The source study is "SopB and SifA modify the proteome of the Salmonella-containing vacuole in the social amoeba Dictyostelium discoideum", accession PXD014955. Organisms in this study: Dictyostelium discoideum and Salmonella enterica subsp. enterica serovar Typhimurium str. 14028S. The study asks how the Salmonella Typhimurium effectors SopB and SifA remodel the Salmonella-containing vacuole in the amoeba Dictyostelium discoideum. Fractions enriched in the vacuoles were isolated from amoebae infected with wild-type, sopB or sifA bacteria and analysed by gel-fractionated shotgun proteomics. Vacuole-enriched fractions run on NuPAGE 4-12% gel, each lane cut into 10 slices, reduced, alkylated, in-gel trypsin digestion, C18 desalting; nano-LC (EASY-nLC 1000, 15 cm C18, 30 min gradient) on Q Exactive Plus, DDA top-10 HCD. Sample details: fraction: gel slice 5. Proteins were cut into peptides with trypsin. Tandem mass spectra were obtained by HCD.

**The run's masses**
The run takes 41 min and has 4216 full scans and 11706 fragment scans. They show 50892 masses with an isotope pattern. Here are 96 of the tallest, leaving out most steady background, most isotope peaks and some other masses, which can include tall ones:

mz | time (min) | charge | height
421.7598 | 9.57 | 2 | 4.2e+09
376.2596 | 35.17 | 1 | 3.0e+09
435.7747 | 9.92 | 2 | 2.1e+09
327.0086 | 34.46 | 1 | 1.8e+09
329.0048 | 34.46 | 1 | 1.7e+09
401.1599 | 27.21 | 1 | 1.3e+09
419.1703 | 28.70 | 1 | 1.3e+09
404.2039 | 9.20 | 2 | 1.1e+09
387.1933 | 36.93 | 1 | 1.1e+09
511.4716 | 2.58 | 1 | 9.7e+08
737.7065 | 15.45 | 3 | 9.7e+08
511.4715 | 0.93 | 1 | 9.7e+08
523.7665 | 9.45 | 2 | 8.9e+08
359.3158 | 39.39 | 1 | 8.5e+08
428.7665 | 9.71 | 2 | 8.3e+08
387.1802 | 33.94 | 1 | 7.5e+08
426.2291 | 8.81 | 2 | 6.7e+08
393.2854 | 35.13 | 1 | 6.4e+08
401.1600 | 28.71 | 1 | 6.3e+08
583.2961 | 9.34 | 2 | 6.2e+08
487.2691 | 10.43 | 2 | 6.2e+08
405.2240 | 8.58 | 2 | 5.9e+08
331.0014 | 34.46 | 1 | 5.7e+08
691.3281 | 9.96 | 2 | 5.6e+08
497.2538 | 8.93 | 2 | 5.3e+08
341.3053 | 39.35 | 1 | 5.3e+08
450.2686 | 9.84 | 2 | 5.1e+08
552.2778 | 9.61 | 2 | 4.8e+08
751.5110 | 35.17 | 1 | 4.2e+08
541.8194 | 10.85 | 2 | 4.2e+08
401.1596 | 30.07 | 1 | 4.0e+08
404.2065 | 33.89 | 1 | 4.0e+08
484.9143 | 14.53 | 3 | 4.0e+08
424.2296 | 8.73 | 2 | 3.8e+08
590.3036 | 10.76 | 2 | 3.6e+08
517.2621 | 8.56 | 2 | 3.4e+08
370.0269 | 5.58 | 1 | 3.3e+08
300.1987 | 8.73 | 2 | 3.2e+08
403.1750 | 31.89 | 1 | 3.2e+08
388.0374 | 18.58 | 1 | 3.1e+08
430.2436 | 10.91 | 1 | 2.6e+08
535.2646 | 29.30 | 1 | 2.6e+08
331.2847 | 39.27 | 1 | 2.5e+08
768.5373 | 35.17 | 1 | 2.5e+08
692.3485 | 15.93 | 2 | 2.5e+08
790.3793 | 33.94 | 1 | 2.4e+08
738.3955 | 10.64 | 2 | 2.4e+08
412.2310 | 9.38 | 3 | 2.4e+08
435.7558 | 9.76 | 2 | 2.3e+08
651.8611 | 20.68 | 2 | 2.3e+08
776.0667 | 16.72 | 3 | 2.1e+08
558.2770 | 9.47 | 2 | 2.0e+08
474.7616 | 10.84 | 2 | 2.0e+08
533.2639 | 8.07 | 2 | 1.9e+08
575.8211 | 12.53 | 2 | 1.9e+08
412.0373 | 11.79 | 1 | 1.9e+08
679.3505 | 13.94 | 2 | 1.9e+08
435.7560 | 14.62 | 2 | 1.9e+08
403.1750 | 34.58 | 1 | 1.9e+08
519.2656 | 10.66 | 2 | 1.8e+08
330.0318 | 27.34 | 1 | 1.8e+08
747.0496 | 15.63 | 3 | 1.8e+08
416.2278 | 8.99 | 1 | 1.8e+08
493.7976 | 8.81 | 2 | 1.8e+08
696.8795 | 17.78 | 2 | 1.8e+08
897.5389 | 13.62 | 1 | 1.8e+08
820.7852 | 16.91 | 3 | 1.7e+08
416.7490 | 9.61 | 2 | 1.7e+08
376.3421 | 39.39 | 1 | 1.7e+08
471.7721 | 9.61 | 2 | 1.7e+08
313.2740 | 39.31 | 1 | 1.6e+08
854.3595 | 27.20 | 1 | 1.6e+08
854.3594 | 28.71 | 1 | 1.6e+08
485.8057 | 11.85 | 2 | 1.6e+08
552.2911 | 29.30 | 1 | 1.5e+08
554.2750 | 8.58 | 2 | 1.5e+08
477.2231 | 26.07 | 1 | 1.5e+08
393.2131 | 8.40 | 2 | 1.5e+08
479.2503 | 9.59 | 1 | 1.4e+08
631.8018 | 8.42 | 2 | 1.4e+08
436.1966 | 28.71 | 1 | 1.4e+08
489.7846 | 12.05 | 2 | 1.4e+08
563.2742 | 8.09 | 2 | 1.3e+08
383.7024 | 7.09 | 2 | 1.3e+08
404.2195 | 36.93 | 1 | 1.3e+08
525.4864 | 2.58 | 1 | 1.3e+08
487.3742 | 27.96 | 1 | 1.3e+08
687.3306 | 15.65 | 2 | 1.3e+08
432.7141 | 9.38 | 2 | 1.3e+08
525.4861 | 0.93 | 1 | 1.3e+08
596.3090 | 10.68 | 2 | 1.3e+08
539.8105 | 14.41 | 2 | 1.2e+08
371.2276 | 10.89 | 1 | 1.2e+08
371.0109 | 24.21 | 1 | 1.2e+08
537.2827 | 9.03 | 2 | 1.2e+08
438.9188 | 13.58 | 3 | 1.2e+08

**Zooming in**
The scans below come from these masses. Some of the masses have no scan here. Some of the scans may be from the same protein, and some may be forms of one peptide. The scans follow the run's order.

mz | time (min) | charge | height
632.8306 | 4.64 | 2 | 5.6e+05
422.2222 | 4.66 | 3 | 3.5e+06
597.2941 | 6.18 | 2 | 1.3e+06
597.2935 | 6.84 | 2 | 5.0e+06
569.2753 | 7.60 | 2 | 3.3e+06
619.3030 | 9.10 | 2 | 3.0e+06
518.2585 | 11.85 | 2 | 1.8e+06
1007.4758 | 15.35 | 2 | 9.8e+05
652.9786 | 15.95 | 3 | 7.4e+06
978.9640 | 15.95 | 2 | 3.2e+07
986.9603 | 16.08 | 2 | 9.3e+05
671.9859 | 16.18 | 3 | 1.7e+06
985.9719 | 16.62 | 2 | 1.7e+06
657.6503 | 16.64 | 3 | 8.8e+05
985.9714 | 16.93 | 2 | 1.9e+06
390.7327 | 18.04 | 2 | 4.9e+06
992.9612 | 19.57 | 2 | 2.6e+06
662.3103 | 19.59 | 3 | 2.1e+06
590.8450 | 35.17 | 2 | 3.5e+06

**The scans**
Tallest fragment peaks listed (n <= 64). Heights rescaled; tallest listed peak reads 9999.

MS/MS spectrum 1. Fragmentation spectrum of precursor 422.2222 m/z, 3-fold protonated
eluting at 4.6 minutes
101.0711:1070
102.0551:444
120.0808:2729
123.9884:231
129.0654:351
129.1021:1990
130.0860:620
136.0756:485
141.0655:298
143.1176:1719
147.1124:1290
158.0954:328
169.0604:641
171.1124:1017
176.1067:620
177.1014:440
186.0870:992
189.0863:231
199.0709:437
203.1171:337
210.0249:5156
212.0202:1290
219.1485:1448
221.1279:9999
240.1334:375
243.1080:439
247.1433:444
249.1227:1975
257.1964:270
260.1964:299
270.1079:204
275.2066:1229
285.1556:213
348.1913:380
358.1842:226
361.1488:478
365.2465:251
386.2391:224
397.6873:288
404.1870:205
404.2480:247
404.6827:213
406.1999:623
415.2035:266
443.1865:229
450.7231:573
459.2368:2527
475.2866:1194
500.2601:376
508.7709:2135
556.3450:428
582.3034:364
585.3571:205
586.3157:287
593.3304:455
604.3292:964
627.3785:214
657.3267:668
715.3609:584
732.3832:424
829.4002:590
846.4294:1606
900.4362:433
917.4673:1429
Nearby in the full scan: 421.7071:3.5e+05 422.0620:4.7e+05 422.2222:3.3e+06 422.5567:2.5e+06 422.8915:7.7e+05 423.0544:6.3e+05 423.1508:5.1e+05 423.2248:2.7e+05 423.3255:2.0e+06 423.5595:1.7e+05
Sequence: TFVANQEAEKK (prob. 99%)
Source protein: Calreticulin (crtA, Q23858)
Peaks accounted for:
101.0711:1070 imm Q
102.0551:444 imm E
120.0808:2729 imm F
123.9884:231 unknown
129.0654:351 unknown
129.1021:1990 y1-H2O
130.0860:620 y1-NH3
136.0756:485 unknown
141.0655:298 unknown
143.1176:1719 internal VA-CO
147.1124:1290 y1
158.0954:328 unknown
169.0604:641 unknown
171.1124:1017 internal VA
176.1067:620 unknown
177.1014:440 unknown
186.0870:992 internal AN
189.0863:231 unknown
199.0709:437 unknown
203.1171:337 unknown
210.0249:5156 unknown
212.0202:1290 unknown
219.1485:1448 internal FV-CO
221.1279:9999 a2
240.1334:375 unknown
243.1080:439 internal NQ
247.1433:444 internal FV
249.1227:1975 b2
257.1964:270 y2-H2O
260.1964:299 unknown
270.1079:204 unknown
275.2066:1229 y2
285.1556:213 internal VAN
348.1913:380 b3
358.1842:226 y6-NH3²⁺
361.1488:478 unknown
365.2465:251 unknown
386.2391:224 y3-H2O
397.6873:288 unknown
404.1870:205 unknown
404.2480:247 y3
404.6827:213 unknown
406.1999:623 unknown
415.2035:266 y7-NH3²⁺
443.1865:229 internal ANQE
450.7231:573 y8-NH3²⁺
459.2368:2527 y8²⁺
475.2866:1194 y4
500.2601:376 y9-NH3²⁺
508.7709:2135 y9²⁺
556.3450:428 unknown
582.3034:364 y10²⁺
585.3571:205 unknown
586.3157:287 y5-H2O
593.3304:455 unknown
604.3292:964 y5
627.3785:214 unknown
657.3267:668 unknown
715.3609:584 y6-NH3
732.3832:424 y6
829.4002:590 y7-NH3
846.4294:1606 y7
900.4362:433 y8-NH3
917.4673:1429 y8

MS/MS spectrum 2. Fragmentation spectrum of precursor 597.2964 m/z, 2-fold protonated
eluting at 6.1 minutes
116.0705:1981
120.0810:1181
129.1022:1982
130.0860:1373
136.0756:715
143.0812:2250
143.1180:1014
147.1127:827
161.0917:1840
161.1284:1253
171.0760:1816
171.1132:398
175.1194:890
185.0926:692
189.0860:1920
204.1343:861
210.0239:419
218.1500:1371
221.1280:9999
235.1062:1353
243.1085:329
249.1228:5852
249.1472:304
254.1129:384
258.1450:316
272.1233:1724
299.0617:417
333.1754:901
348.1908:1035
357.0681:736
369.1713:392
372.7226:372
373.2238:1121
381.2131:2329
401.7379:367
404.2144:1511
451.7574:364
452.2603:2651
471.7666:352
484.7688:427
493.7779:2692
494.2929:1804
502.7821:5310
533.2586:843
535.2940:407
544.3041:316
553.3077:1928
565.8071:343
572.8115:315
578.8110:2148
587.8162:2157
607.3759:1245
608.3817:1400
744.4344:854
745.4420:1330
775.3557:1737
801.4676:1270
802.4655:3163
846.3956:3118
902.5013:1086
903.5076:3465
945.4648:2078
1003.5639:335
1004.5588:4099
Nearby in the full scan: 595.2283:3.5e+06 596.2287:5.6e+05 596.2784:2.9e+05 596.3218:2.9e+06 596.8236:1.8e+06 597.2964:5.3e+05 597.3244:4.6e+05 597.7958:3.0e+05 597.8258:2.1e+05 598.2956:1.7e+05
Sequence: TFVANQEAE(cam)K (prob. 40%)
Source protein: Calreticulin (crtA, Q23858), if the peptide is right
Peaks accounted for:
116.0705:1981 unknown
120.0810:1181 imm F
129.1022:1982 y1-H2O
130.0860:1373 y1-NH3
136.0756:715 unknown
143.0812:2250 unknown
143.1180:1014 unknown
147.1127:827 y1
161.0917:1840 unknown
161.1284:1253 unknown
171.0760:1816 unknown
171.1132:398 unknown
175.1194:890 unknown
185.0926:692 unknown
189.0860:1920 unknown
204.1343:861 unknown
210.0239:419 unknown
218.1500:1371 unknown
221.1280:9999 a2
235.1062:1353 unknown
243.1085:329 unknown
249.1228:5852 b2
249.1472:304 unknown
254.1129:384 unknown
258.1450:316 unknown
272.1233:1724 unknown
299.0617:417 unknown
333.1754:901 y2
348.1908:1035 b3
357.0681:736 unknown
369.1713:392 unknown
372.7226:372 unknown
373.2238:1121 unknown
381.2131:2329 unknown
401.7379:367 unknown
404.2144:1511 y3
451.7574:364 unknown
452.2603:2651 unknown
471.7666:352 unknown
484.7688:427 unknown
493.7779:2692 unknown
494.2929:1804 unknown
502.7821:5310 unknown
533.2586:843 y4
535.2940:407 unknown
544.3041:316 unknown
553.3077:1928 unknown
565.8071:343 unknown
572.8115:315 unknown
578.8110:2148 unknown
587.8162:2157 unknown
607.3759:1245 unknown
608.3817:1400 unknown
744.4344:854 unknown
745.4420:1330 unknown
775.3557:1737 y6
801.4676:1270 unknown
802.4655:3163 unknown
846.3956:3118 y7
902.5013:1086 unknown
903.5076:3465 unknown
945.4648:2078 y8
1003.5639:335 unknown
1004.5588:4099 unknown

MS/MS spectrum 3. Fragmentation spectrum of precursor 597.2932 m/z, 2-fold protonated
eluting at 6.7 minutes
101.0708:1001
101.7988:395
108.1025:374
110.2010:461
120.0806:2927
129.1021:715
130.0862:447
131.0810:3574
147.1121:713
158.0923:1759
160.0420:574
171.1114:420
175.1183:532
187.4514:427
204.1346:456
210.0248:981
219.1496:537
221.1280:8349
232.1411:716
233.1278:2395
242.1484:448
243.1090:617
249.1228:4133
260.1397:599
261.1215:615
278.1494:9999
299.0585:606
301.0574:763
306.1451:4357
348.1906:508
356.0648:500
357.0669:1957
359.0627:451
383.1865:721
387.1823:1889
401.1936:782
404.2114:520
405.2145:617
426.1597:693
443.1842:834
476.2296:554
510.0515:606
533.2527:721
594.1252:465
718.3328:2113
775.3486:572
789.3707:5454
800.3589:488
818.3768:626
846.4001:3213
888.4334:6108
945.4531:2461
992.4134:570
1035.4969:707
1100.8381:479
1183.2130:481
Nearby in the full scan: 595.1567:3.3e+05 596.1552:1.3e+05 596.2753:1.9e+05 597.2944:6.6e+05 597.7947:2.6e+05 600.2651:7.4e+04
Compared with scan 1, the neutral mass is about 71.07 Da lighter. The peaks in common include that scan's b2, b3 and y1. Shifted by that mass: that scan's y4 to 404.2114 (y3 here), y5 to 533.2527 (y4 here), y7 to 775.3486 (y6 here), y8 to 846.4001 (y7 here).
Sequence: TFVANQEAE(cam)K (prob. 60%); or (cam)-TFVANQEAEK (prob. 5%)
Source protein: Calreticulin (crtA, Q23858), if the peptide is right
Peaks accounted for (first sequence):
101.0708:1001 imm Q
101.7988:395 unknown
108.1025:374 unknown
110.2010:461 unknown
120.0806:2927 imm F
129.1021:715 y1-H2O
130.0862:447 y1-NH3
131.0810:3574 unknown
147.1121:713 y1
158.0923:1759 unknown
160.0420:574 unknown
171.1114:420 unknown
175.1183:532 unknown
187.4514:427 unknown
204.1346:456 unknown
210.0248:981 unknown
219.1496:537 unknown
221.1280:8349 a2
232.1411:716 unknown
233.1278:2395 unknown
242.1484:448 unknown
243.1090:617 unknown
249.1228:4133 b2
260.1397:599 unknown
261.1215:615 unknown
278.1494:9999 unknown
299.0585:606 unknown
301.0574:763 unknown
306.1451:4357 unknown
348.1906:508 b3
356.0648:500 unknown
357.0669:1957 unknown
359.0627:451 unknown
383.1865:721 unknown
387.1823:1889 y3-NH3
401.1936:782 unknown
404.2114:520 y3
405.2145:617 unknown
426.1597:693 unknown
443.1842:834 internal ANQE
476.2296:554 unknown
510.0515:606 unknown
533.2527:721 y4
594.1252:465 unknown
718.3328:2113 unknown
775.3486:572 y6
789.3707:5454 unknown
800.3589:488 unknown
818.3768:626 unknown
846.4001:3213 y7
888.4334:6108 unknown
945.4531:2461 y8
992.4134:570 unknown
1035.4969:707 unknown
1100.8381:479 unknown
1183.2130:481 unknown

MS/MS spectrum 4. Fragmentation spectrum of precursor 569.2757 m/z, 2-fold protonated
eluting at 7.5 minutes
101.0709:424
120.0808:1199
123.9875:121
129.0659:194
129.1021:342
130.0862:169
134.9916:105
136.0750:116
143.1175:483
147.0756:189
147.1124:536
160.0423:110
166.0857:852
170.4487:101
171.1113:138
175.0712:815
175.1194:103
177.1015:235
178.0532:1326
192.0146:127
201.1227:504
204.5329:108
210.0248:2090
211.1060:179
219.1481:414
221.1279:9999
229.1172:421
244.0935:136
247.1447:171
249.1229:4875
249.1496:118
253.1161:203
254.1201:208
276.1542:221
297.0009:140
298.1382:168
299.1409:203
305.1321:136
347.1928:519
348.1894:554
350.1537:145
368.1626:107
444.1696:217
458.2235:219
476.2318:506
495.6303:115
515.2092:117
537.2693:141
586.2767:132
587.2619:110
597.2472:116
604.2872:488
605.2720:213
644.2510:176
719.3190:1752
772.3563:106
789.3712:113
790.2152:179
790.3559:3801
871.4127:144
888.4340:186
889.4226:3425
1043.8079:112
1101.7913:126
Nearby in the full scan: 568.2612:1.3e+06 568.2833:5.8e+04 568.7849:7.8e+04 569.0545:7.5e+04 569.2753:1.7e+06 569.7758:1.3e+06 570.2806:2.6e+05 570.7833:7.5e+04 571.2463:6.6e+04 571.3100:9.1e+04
Compared with scan 1, the neutral mass is about 127.11 Da lighter. The peaks in common include that scan's b2, b3 and y1. Shifted by that mass: that scan's y7 to 719.3190 (y6 here), y8 to 790.3559 (y7 here).
Sequence: TFVAN(deam)QEAEK (prob. 90%); or TFVANQ(deam)EAEK (prob. 10%)
Source protein: Calreticulin (crtA, Q23858)
Peaks accounted for (first sequence):
101.0709:424 imm Q
120.0808:1199 imm F
123.9875:121 unknown
129.0659:194 unknown
129.1021:342 y1-H2O
130.0862:169 y1-NH3
134.9916:105 unknown
136.0750:116 unknown
143.1175:483 internal VA-CO
147.0756:189 unknown
147.1124:536 y1
160.0423:110 unknown
166.0857:852 unknown
170.4487:101 unknown
171.1113:138 internal VA
175.0712:815 unknown
175.1194:103 unknown
177.1015:235 unknown
178.0532:1326 unknown
192.0146:127 unknown
201.1227:504 unknown
204.5329:108 unknown
210.0248:2090 unknown
211.1060:179 unknown
219.1481:414 internal FV-CO
221.1279:9999 a2
229.1172:421 unknown
244.0935:136 internal N(deam)Q
247.1447:171 internal FV
249.1229:4875 b2
249.1496:118 unknown
253.1161:203 unknown
254.1201:208 unknown
276.1542:221 y2
297.0009:140 unknown
298.1382:168 unknown
299.1409:203 unknown
305.1321:136 unknown
347.1928:519 y3
348.1894:554 b3
350.1537:145 unknown
368.1626:107 unknown
444.1696:217 internal AN(deam)QE
458.2235:219 y4-H2O
476.2318:506 y4
495.6303:115 unknown
515.2092:117 unknown
537.2693:141 unknown
586.2767:132 y5-H2O
587.2619:110 y5-NH3
597.2472:116 unknown
604.2872:488 y5
605.2720:213 unknown
644.2510:176 unknown
719.3190:1752 y6
772.3563:106 unknown
789.3712:113 unknown
790.2152:179 unknown
790.3559:3801 y7
871.4127:144 y8-H2O
888.4340:186 unknown
889.4226:3425 y8
1043.8079:112 unknown
1101.7913:126 unknown

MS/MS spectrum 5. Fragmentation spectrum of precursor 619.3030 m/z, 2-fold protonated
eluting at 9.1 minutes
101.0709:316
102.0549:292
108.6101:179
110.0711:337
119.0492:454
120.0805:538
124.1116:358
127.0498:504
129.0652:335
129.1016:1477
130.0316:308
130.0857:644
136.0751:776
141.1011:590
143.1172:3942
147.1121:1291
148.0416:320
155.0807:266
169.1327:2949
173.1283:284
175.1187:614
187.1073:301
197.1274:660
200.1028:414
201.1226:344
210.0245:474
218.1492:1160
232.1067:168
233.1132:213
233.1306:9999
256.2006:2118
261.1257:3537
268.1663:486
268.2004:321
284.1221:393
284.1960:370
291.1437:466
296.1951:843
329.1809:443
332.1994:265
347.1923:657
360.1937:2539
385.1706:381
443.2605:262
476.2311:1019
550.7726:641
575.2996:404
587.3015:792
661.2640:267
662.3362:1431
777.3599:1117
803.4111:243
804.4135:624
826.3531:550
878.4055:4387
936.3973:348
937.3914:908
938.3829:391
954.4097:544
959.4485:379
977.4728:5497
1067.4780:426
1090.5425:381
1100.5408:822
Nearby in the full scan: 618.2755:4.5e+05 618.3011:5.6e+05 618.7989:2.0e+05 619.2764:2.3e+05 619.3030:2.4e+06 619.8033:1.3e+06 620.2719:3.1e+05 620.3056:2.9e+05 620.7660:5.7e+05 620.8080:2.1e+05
Sequence: M(ox)IVTDSVEEAK (prob. 99%)
Source protein: Calreticulin (crtA, Q23858)
Peaks accounted for:
101.0709:316 unknown
102.0549:292 imm E
108.6101:179 unknown
110.0711:337 unknown
119.0492:454 unknown
120.0805:538 unknown
124.1116:358 unknown
127.0498:504 unknown
129.0652:335 unknown
129.1016:1477 y1-H2O
130.0316:308 unknown
130.0857:644 y1-NH3
136.0751:776 unknown
141.1011:590 unknown
143.1172:3942 unknown
147.1121:1291 y1
148.0416:320 unknown
155.0807:266 unknown
169.1327:2949 unknown
173.1283:284 unknown
175.1187:614 unknown
187.1073:301 internal SV
197.1274:660 b2-CH4SO
200.1028:414 unknown
201.1226:344 y2-NH3
210.0245:474 unknown
218.1492:1160 y2
232.1067:168 unknown
233.1132:213 unknown
233.1306:9999 a2
256.2006:2118 unknown
261.1257:3537 b2
268.1663:486 unknown
268.2004:321 unknown
284.1221:393 unknown
284.1960:370 unknown
291.1437:466 unknown
296.1951:843 b3-CH4SO
329.1809:443 y3-H2O
332.1994:265 a3
347.1923:657 y3
360.1937:2539 b3
385.1706:381 unknown
443.2605:262 unknown
476.2311:1019 y4
550.7726:641 unknown
575.2996:404 y5
587.3015:792 precursor-CH4SO²⁺
661.2640:267 unknown
662.3362:1431 y6
777.3599:1117 y7
803.4111:243 unknown
804.4135:624 unknown
826.3531:550 unknown
878.4055:4387 y8
936.3973:348 unknown
937.3914:908 unknown
938.3829:391 unknown
954.4097:544 unknown
959.4485:379 unknown
977.4728:5497 y9
1067.4780:426 unknown
1090.5425:381 unknown
1100.5408:822 unknown

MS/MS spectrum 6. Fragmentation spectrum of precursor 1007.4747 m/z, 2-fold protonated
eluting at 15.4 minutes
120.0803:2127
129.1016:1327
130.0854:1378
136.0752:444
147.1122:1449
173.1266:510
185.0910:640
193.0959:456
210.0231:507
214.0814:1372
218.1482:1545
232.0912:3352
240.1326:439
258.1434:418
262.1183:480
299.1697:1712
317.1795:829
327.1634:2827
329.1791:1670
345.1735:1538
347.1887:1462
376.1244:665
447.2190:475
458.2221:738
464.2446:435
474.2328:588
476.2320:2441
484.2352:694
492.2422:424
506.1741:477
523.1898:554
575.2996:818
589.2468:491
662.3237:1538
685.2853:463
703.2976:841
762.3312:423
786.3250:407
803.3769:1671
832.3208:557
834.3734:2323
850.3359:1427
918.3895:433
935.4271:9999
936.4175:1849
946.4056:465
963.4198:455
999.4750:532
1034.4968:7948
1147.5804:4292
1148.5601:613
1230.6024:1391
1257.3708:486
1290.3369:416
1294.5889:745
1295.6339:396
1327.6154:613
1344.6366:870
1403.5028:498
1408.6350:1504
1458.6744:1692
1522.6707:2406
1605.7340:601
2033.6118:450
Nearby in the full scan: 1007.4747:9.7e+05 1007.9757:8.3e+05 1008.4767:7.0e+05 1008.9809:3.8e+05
Against scan 5, the neutral mass is about 776.34 Da heavier. Shared peaks include that scan's y1, y2, y3, y4, y5 and y6.
Sequence: SGSIFNNM(ox)IVTD(cam)SVEEAK (prob. 90%)
Source protein: Calreticulin (crtA, Q23858)
Peaks accounted for:
120.0803:2127 imm F
129.1016:1327 y1-H2O
130.0854:1378 y1-NH3
136.0752:444 unknown
147.1122:1449 y1
173.1266:510 unknown
185.0910:640 unknown
193.0959:456 unknown
210.0231:507 unknown
214.0814:1372 b3-H2O
218.1482:1545 y2
232.0912:3352 b3
240.1326:439 internal GSI-H2O
258.1434:418 internal GSI
262.1183:480 internal FN
299.1697:1712 unknown
317.1795:829 a4
327.1634:2827 b4-H2O
329.1791:1670 y3-H2O
345.1735:1538 b4
347.1887:1462 y3
376.1244:665 internal NNM(ox)
447.2190:475 unknown
458.2221:738 y4-H2O
464.2446:435 a5
474.2328:588 b5-H2O
476.2320:2441 y4
484.2352:694 unknown
492.2422:424 b5
506.1741:477 unknown
523.1898:554 internal FNNM(ox)
575.2996:818 y5
589.2468:491 b6-NH3
662.3237:1538 y6
685.2853:463 unknown
703.2976:841 b7-NH3
762.3312:423 unknown
786.3250:407 unknown
803.3769:1671 unknown
832.3208:557 unknown
834.3734:2323 y7
850.3359:1427 b8-NH3
918.3895:433 y8-NH3
935.4271:9999 y8
936.4175:1849 unknown
946.4056:465 unknown
963.4198:455 b9-NH3
999.4750:532 unknown
1034.4968:7948 y9
1147.5804:4292 y10
1148.5601:613 unknown
1230.6024:1391 unknown
1257.3708:486 unknown
1290.3369:416 unknown
1294.5889:745 y11
1295.6339:396 unknown
1327.6154:613 unknown
1344.6366:870 unknown
1403.5028:498 unknown
1408.6350:1504 y12
1458.6744:1692 unknown
1522.6707:2406 y13
1605.7340:601 unknown
2033.6118:450 unknown

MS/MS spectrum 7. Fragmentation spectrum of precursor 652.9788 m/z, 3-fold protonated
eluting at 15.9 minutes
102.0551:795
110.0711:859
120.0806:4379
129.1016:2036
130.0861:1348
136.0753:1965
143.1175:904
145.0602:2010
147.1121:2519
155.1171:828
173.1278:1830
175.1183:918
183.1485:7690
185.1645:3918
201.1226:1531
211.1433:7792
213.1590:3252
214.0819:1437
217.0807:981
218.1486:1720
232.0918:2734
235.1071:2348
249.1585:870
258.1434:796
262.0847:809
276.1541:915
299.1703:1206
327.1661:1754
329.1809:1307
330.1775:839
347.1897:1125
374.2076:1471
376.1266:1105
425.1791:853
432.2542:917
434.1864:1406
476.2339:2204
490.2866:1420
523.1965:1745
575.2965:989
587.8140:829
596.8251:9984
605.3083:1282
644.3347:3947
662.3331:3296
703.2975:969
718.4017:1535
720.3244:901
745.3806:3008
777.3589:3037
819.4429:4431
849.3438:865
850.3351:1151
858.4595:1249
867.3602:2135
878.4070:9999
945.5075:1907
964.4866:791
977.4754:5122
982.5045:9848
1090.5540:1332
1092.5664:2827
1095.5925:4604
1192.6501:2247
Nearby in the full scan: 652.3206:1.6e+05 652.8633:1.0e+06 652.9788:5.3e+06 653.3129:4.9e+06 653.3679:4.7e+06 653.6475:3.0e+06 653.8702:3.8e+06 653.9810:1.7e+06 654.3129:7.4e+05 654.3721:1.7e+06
Compared with scan 6, this peptide measures about 57.02 Da lighter. Recurring here: scan 6's b3, y1, y2, y3, y4, y5 and y6. Moved by the same mass: scan 6's y7 to 777.3589, y8 to 878.4070, y9 to 977.4754, y10 to 1090.5540.
Sequence: SGSIFNNM(ox)IVTDSVEEAK (prob. 99%)
Source protein: Calreticulin (crtA, Q23858)
Peaks accounted for:
102.0551:795 imm E
110.0711:859 unknown
120.0806:4379 imm F
129.1016:2036 y1-H2O
130.0861:1348 y1-NH3
136.0753:1965 unknown
143.1175:904 unknown
145.0602:2010 b2
147.1121:2519 y1
155.1171:828 unknown
173.1278:1830 unknown
175.1183:918 unknown
183.1485:7690 unknown
185.1645:3918 unknown
201.1226:1531 y2-NH3
211.1433:7792 unknown
213.1590:3252 unknown
214.0819:1437 b3-H2O
217.0807:981 unknown
218.1486:1720 y2
232.0918:2734 b3
235.1071:2348 unknown
249.1585:870 unknown
258.1434:796 internal GSI
262.0847:809 unknown
276.1541:915 unknown
299.1703:1206 unknown
327.1661:1754 b4-H2O
329.1809:1307 y3-H2O
330.1775:839 unknown
347.1897:1125 y3
374.2076:1471 unknown
376.1266:1105 internal NNM(ox)
425.1791:853 unknown
432.2542:917 unknown
434.1864:1406 unknown
476.2339:2204 y4
490.2866:1420 unknown
523.1965:1745 internal FNNM(ox)
575.2965:989 y5
587.8140:829 unknown
596.8251:9984 unknown
605.3083:1282 unknown
644.3347:3947 unknown
662.3331:3296 y6
703.2975:969 b7-NH3
718.4017:1535 unknown
720.3244:901 b7
745.3806:3008 unknown
777.3589:3037 y7
819.4429:4431 unknown
849.3438:865 b8-H2O
850.3351:1151 b8-NH3
858.4595:1249 unknown
867.3602:2135 b8
878.4070:9999 y8
945.5075:1907 unknown
964.4866:791 unknown
977.4754:5122 y9
982.5045:9848 unknown
1090.5540:1332 y10
1092.5664:2827 unknown
1095.5925:4604 unknown
1192.6501:2247 unknown
Likely also present: IPLYTIDTLEK [z=2] - b2 (211.1433); y2 (276.1541); y4 (490.2866); y5 (605.3083); y7 (819.4429); y8 (982.5045); y9 (1095.5925)

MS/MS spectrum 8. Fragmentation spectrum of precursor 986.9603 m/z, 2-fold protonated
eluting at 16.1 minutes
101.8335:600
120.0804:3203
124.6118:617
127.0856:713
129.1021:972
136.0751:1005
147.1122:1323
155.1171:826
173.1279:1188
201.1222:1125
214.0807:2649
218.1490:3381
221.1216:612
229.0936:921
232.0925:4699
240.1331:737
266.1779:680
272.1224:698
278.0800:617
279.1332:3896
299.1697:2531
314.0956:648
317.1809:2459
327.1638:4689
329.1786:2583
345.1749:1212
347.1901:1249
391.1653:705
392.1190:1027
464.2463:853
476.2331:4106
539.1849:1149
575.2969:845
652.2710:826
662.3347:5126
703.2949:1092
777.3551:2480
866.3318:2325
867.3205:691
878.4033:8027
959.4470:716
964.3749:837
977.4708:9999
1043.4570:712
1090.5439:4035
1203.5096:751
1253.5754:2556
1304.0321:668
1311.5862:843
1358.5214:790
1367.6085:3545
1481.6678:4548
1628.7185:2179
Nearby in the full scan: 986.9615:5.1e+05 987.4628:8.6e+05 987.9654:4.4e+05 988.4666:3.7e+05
Compared with scan 7, the neutral mass is about 15.99 Da heavier. The peaks in common include scan 7's y3, y4, y5, y6, y7, y8, y9 and y10.
Sequence: SGSIFNNM(diox)IVTDSVEEAK (prob. 90%)
Source protein: Calreticulin (crtA, Q23858)
Peaks accounted for:
101.8335:600 unknown
120.0804:3203 imm F
124.6118:617 unknown
127.0856:713 unknown
129.1021:972 y1-H2O
136.0751:1005 unknown
147.1122:1323 y1
155.1171:826 unknown
173.1279:1188 unknown
201.1222:1125 y2-NH3
214.0807:2649 b3-H2O
218.1490:3381 y2
221.1216:612 unknown
229.0936:921 internal NN
232.0925:4699 b3
240.1331:737 unknown
266.1779:680 unknown
272.1224:698 unknown
278.0800:617 internal NM(diox)
279.1332:3896 unknown
299.1697:2531 unknown
314.0956:648 unknown
317.1809:2459 a4
327.1638:4689 b4-H2O
329.1786:2583 y3-H2O
345.1749:1212 b4
347.1901:1249 y3
391.1653:705 unknown
392.1190:1027 internal NNM(diox)
464.2463:853 unknown
476.2331:4106 y4
539.1849:1149 internal FNNM(diox)
575.2969:845 y5
652.2710:826 unknown
662.3347:5126 y6
703.2949:1092 b7-NH3
777.3551:2480 y7
866.3318:2325 b8-NH3
867.3205:691 unknown
878.4033:8027 y8
959.4470:716 y9-H2O
964.3749:837 unknown
977.4708:9999 y9
1043.4570:712 unknown
1090.5439:4035 y10
1203.5096:751 unknown
1253.5754:2556 y11
1304.0321:668 unknown
1311.5862:843 b12
1358.5214:790 unknown
1367.6085:3545 y12
1481.6678:4548 y13
1628.7185:2179 y14

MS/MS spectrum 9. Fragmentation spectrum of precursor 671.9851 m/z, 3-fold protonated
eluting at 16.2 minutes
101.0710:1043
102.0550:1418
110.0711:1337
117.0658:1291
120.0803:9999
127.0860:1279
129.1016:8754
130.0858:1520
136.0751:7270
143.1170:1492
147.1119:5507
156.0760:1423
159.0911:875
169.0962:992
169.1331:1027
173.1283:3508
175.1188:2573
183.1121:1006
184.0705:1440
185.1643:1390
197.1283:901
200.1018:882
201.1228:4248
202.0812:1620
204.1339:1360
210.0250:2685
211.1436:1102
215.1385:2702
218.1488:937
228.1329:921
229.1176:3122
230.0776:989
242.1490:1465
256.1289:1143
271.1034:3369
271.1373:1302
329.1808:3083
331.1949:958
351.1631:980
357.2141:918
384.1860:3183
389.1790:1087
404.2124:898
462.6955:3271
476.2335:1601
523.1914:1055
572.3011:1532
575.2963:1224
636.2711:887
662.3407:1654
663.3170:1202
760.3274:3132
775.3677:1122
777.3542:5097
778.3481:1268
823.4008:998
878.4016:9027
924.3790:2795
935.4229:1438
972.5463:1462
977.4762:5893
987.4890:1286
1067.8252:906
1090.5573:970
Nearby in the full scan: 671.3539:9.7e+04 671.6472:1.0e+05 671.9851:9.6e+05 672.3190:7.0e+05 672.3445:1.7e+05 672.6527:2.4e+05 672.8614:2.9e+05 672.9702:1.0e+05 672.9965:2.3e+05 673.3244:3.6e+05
Same neutral mass as scan 6, in a different charge state. A modification may sit on another residue here, which would move the fragments between the two sites. The peaks in common include scan 6's y1, y2, y4 and y5.
Sequence: (cam)-SGSIFNNM(ox)IVTDSVEEAK (prob. 70%)
Source protein: Calreticulin (crtA, Q23858), if the peptide is right
Peaks accounted for:
101.0710:1043 unknown
102.0550:1418 imm E
110.0711:1337 unknown
117.0658:1291 a1
120.0803:9999 imm F
127.0860:1279 unknown
129.1016:8754 y1-H2O
130.0858:1520 y1-NH3
136.0751:7270 unknown
143.1170:1492 unknown
147.1119:5507 y1
156.0760:1423 unknown
159.0911:875 unknown
169.0962:992 unknown
169.1331:1027 unknown
173.1283:3508 unknown
175.1188:2573 unknown
183.1121:1006 unknown
184.0705:1440 b2-H2O
185.1643:1390 unknown
197.1283:901 unknown
200.1018:882 unknown
201.1228:4248 y2-NH3
202.0812:1620 b2
204.1339:1360 unknown
210.0250:2685 unknown
211.1436:1102 unknown
215.1385:2702 unknown
218.1488:937 y2
228.1329:921 unknown
229.1176:3122 internal VE
230.0776:989 unknown
242.1490:1465 unknown
256.1289:1143 unknown
271.1034:3369 b3-H2O
271.1373:1302 unknown
329.1808:3083 y3-H2O
331.1949:958 unknown
351.1631:980 unknown
357.2141:918 unknown
384.1860:3183 b4-H2O
389.1790:1087 y7²⁺
404.2124:898 unknown
462.6955:3271 unknown
476.2335:1601 y4
523.1914:1055 internal FNNM(ox)
572.3011:1532 unknown
575.2963:1224 y5
636.2711:887 unknown
662.3407:1654 y6
663.3170:1202 b6
760.3274:3132 b7-NH3
775.3677:1122 unknown
777.3542:5097 b7
778.3481:1268 unknown
823.4008:998 unknown
878.4016:9027 y8
924.3790:2795 b8
935.4229:1438 unknown
972.5463:1462 unknown
977.4762:5893 y9
987.4890:1286 unknown
1067.8252:906 unknown
1090.5573:970 y10

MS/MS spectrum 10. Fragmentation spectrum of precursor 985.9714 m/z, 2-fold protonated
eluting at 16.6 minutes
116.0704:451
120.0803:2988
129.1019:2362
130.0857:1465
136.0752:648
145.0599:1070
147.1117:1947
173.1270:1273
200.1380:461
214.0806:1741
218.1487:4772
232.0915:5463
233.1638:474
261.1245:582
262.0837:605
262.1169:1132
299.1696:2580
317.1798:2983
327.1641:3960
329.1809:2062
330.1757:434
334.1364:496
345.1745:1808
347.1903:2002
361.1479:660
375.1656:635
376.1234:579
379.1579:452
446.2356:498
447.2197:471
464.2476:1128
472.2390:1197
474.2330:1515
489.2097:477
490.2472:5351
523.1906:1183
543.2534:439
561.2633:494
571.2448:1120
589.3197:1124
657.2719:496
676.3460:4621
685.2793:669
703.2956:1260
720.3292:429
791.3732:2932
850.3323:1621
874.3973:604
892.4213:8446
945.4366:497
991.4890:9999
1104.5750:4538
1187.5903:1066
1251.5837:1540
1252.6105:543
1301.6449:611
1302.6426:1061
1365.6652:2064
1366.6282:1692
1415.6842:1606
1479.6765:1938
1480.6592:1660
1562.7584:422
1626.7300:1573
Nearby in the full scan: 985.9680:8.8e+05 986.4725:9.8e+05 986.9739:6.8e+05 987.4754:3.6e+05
Compared with scan 7, this peptide measures about 14.01 Da heavier. The peaks in common include scan 7's b2, b3, b7, y1, y2 and y3. Moved by the same mass: that scan's y4 to 490.2472, y5 to 589.3197, y6 to 676.3460, y7 to 791.3732, y8 to 892.4213.
Sequence: SGSIFNNM(ox)IVTDSVE(me)EAK (prob. 90%)
Source protein: Calreticulin (crtA, Q23858)
Peaks accounted for:
116.0704:451 unknown
120.0803:2988 imm F
129.1019:2362 y1-H2O
130.0857:1465 y1-NH3
136.0752:648 unknown
145.0599:1070 b2
147.1117:1947 y1
173.1270:1273 unknown
200.1380:461 y2-H2O
214.0806:1741 b3-H2O
218.1487:4772 y2
232.0915:5463 b3
233.1638:474 unknown
261.1245:582 internal M(ox)I
262.0837:605 internal NM(ox)
262.1169:1132 internal FN
299.1696:2580 unknown
317.1798:2983 a4
327.1641:3960 b4-H2O
329.1809:2062 y3-H2O
330.1757:434 unknown
334.1364:496 unknown
345.1745:1808 b4
347.1903:2002 y3
361.1479:660 unknown
375.1656:635 internal NM(ox)I
376.1234:579 internal NNM(ox)
379.1579:452 unknown
446.2356:498 unknown
447.2197:471 unknown
464.2476:1128 unknown
472.2390:1197 y4-H2O
474.2330:1515 b5-H2O
489.2097:477 internal NNM(ox)I
490.2472:5351 y4
523.1906:1183 internal FNNM(ox)
543.2534:439 unknown
561.2633:494 unknown
571.2448:1120 unknown
589.3197:1124 y5
657.2719:496 unknown
676.3460:4621 y6
685.2793:669 unknown
703.2956:1260 b7-NH3
720.3292:429 b7
791.3732:2932 y7
850.3323:1621 b8-NH3
874.3973:604 unknown
892.4213:8446 y8
945.4366:497 unknown
991.4890:9999 y9
1104.5750:4538 y10
1187.5903:1066 unknown
1251.5837:1540 unknown
1252.6105:543 unknown
1301.6449:611 y12-CH4SO
1302.6426:1061 unknown
1365.6652:2064 unknown
1366.6282:1692 unknown
1415.6842:1606 y13-CH4SO
1479.6765:1938 unknown
1480.6592:1660 unknown
1562.7584:422 y14-CH4SO
1626.7300:1573 unknown

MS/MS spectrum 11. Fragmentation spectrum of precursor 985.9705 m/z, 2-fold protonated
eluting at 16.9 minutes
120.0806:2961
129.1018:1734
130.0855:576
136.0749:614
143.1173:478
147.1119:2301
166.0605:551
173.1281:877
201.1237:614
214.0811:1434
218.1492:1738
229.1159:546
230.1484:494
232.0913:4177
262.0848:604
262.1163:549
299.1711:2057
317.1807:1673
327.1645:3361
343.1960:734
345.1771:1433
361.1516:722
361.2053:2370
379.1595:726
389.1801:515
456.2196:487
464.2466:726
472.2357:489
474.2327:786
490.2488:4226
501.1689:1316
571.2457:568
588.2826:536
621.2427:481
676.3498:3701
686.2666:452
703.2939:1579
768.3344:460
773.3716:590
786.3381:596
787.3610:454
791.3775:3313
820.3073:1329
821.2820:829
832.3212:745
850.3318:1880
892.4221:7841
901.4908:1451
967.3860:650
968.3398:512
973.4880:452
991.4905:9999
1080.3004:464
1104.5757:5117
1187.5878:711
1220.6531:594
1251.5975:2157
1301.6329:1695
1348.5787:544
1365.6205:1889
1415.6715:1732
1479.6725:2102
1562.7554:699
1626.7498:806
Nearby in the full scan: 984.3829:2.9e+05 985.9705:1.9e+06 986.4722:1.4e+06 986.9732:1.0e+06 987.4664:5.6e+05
Same precursor as scan 10 and at about the same time. A modification may sit on another residue here, which would move the fragments between the two sites. The peaks in common include scan 10's y1, y2, y4, y6, y7, y8, y9 and y10.
Sequence: SGSIFNNM(ox)IVTDSVEE(me)AK (prob. 90%)
Source protein: Calreticulin (crtA, Q23858)
Peaks accounted for:
120.0806:2961 imm F
129.1018:1734 y1-H2O
130.0855:576 y1-NH3
136.0749:614 unknown
143.1173:478 unknown
147.1119:2301 y1
166.0605:551 unknown
173.1281:877 unknown
201.1237:614 y2-NH3
214.0811:1434 b3-H2O
218.1492:1738 y2
229.1159:546 internal VE
230.1484:494 unknown
232.0913:4177 b3
262.0848:604 internal NM(ox)
262.1163:549 internal FN
299.1711:2057 unknown
317.1807:1673 a4
327.1645:3361 b4-H2O
343.1960:734 y3-H2O
345.1771:1433 b4
361.1516:722 unknown
361.2053:2370 y3
379.1595:726 unknown
389.1801:515 unknown
456.2196:487 unknown
464.2466:726 unknown
472.2357:489 y4-H2O
474.2327:786 b5-H2O
490.2488:4226 y4
501.1689:1316 unknown
571.2457:568 unknown
588.2826:536 b6-H2O
621.2427:481 unknown
676.3498:3701 y6
686.2666:452 unknown
703.2939:1579 b7-NH3
768.3344:460 unknown
773.3716:590 y7-H2O
786.3381:596 unknown
787.3610:454 unknown
791.3775:3313 y7
820.3073:1329 unknown
821.2820:829 unknown
832.3212:745 unknown
850.3318:1880 b8-NH3
892.4221:7841 y8
901.4908:1451 unknown
967.3860:650 unknown
968.3398:512 unknown
973.4880:452 y9-H2O
991.4905:9999 y9
1080.3004:464 unknown
1104.5757:5117 y10
1187.5878:711 unknown
1220.6531:594 unknown
1251.5975:2157 y11
1301.6329:1695 unknown
1348.5787:544 unknown
1365.6205:1889 unknown
1415.6715:1732 unknown
1479.6725:2102 unknown
1562.7554:699 y14-CH4SO
1626.7498:806 y14

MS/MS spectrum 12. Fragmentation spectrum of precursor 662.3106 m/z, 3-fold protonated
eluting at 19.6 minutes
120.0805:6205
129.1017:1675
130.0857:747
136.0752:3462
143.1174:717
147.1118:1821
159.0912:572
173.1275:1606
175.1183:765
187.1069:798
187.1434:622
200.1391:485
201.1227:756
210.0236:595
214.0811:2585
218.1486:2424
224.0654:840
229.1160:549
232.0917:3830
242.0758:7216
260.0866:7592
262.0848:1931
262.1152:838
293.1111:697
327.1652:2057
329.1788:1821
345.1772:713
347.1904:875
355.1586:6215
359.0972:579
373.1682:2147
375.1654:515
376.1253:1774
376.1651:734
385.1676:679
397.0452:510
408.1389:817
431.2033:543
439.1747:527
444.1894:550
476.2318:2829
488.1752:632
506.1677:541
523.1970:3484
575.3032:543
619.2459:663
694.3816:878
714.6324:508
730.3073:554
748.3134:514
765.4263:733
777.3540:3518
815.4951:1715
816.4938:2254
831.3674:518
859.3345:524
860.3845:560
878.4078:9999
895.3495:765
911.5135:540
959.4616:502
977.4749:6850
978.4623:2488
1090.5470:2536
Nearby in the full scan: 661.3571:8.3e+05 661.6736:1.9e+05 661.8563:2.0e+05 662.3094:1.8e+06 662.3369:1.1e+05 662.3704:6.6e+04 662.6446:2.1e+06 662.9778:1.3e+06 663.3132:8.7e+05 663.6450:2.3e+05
Relative to scan 7, this peptide measures about 28.00 Da heavier. The peaks in common include that scan's y2, y3, y4, y5, y7, y8, y9 and y10. Shifted by that mass: that scan's b3 to 260.0866, b7 to 748.3134, b8 to 895.3495.
Sequence: (fo)-SGSIFNNM(ox)IVTDSVEEAK (prob. 85%)
Source protein: Calreticulin (crtA, Q23858)
Peaks accounted for:
120.0805:6205 imm F
129.1017:1675 y1-H2O
130.0857:747 y1-NH3
136.0752:3462 unknown
143.1174:717 unknown
147.1118:1821 y1
159.0912:572 unknown
173.1275:1606 unknown
175.1183:765 unknown
187.1069:798 internal SV
187.1434:622 unknown
200.1391:485 y2-H2O
201.1227:756 y2-NH3
210.0236:595 unknown
214.0811:2585 unknown
218.1486:2424 y2
224.0654:840 unknown
229.1160:549 internal VE
232.0917:3830 a3
242.0758:7216 b3-H2O
260.0866:7592 b3
262.0848:1931 internal NM(ox)
262.1152:838 internal FN
293.1111:697 unknown
327.1652:2057 unknown
329.1788:1821 y3-H2O
345.1772:713 a4
347.1904:875 y3
355.1586:6215 b4-H2O
359.0972:579 unknown
373.1682:2147 b4
375.1654:515 internal NM(ox)I
376.1253:1774 internal NNM(ox)
376.1651:734 unknown
385.1676:679 unknown
397.0452:510 unknown
408.1389:817 unknown
431.2033:543 unknown
439.1747:527 unknown
444.1894:550 unknown
476.2318:2829 y4
488.1752:632 unknown
506.1677:541 unknown
523.1970:3484 internal FNNM(ox)
575.3032:543 y5
619.2459:663 unknown
694.3816:878 unknown
714.6324:508 unknown
730.3073:554 b7-H2O
748.3134:514 b7
765.4263:733 unknown
777.3540:3518 y7
815.4951:1715 unknown
816.4938:2254 unknown
831.3674:518 unknown
859.3345:524 unknown
860.3845:560 y8-H2O
878.4078:9999 y8
895.3495:765 b8
911.5135:540 unknown
959.4616:502 y9-H2O
977.4749:6850 y9
978.4623:2488 unknown
1090.5470:2536 y10

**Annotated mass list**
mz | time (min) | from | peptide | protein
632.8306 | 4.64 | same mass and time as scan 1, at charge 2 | TFVANQEAEKK | crtA
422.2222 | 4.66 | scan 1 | TFVANQEAEKK | crtA
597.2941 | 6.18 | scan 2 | TFVANQEAE(cam)K (only a guess) | crtA, if the peptide is right
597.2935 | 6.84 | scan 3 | TFVANQEAE(cam)K (uncertain) | crtA, if the peptide is right
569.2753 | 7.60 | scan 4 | TFVAN(deam)QEAEK (site uncertain) | crtA
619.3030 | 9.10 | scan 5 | M(ox)IVTDSVEEAK | crtA
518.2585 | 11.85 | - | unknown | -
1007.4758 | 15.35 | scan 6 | SGSIFNNM(ox)IVTD(cam)SVEEAK | crtA
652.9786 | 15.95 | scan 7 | SGSIFNNM(ox)IVTDSVEEAK | crtA
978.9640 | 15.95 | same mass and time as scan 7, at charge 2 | SGSIFNNM(ox)IVTDSVEEAK | crtA
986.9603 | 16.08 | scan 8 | SGSIFNNM(diox)IVTDSVEEAK | crtA
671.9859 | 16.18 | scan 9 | (cam)-SGSIFNNM(ox)IVTDSVEEAK (uncertain) | crtA, if the peptide is right
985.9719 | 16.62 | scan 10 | SGSIFNNM(ox)IVTDSVE(me)EAK | crtA
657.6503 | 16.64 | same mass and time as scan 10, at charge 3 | SGSIFNNM(ox)IVTDSVE(me)EAK | crtA
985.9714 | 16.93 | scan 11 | SGSIFNNM(ox)IVTDSVEE(me)AK | crtA
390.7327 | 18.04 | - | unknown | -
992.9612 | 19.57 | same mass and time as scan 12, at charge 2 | (fo)-SGSIFNNM(ox)IVTDSVEEAK | crtA
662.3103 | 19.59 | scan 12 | (fo)-SGSIFNNM(ox)IVTDSVEEAK | crtA
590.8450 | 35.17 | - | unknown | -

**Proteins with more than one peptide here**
- Scans 1, 4, 5, 6, 7, 8, 10, 11 and 12: 4 peptides of Calreticulin (crtA, Q23858). These scans cover residues 324-341 and 347-357 of its 424 residues. Scans 2, 3 and 9 may belong here too.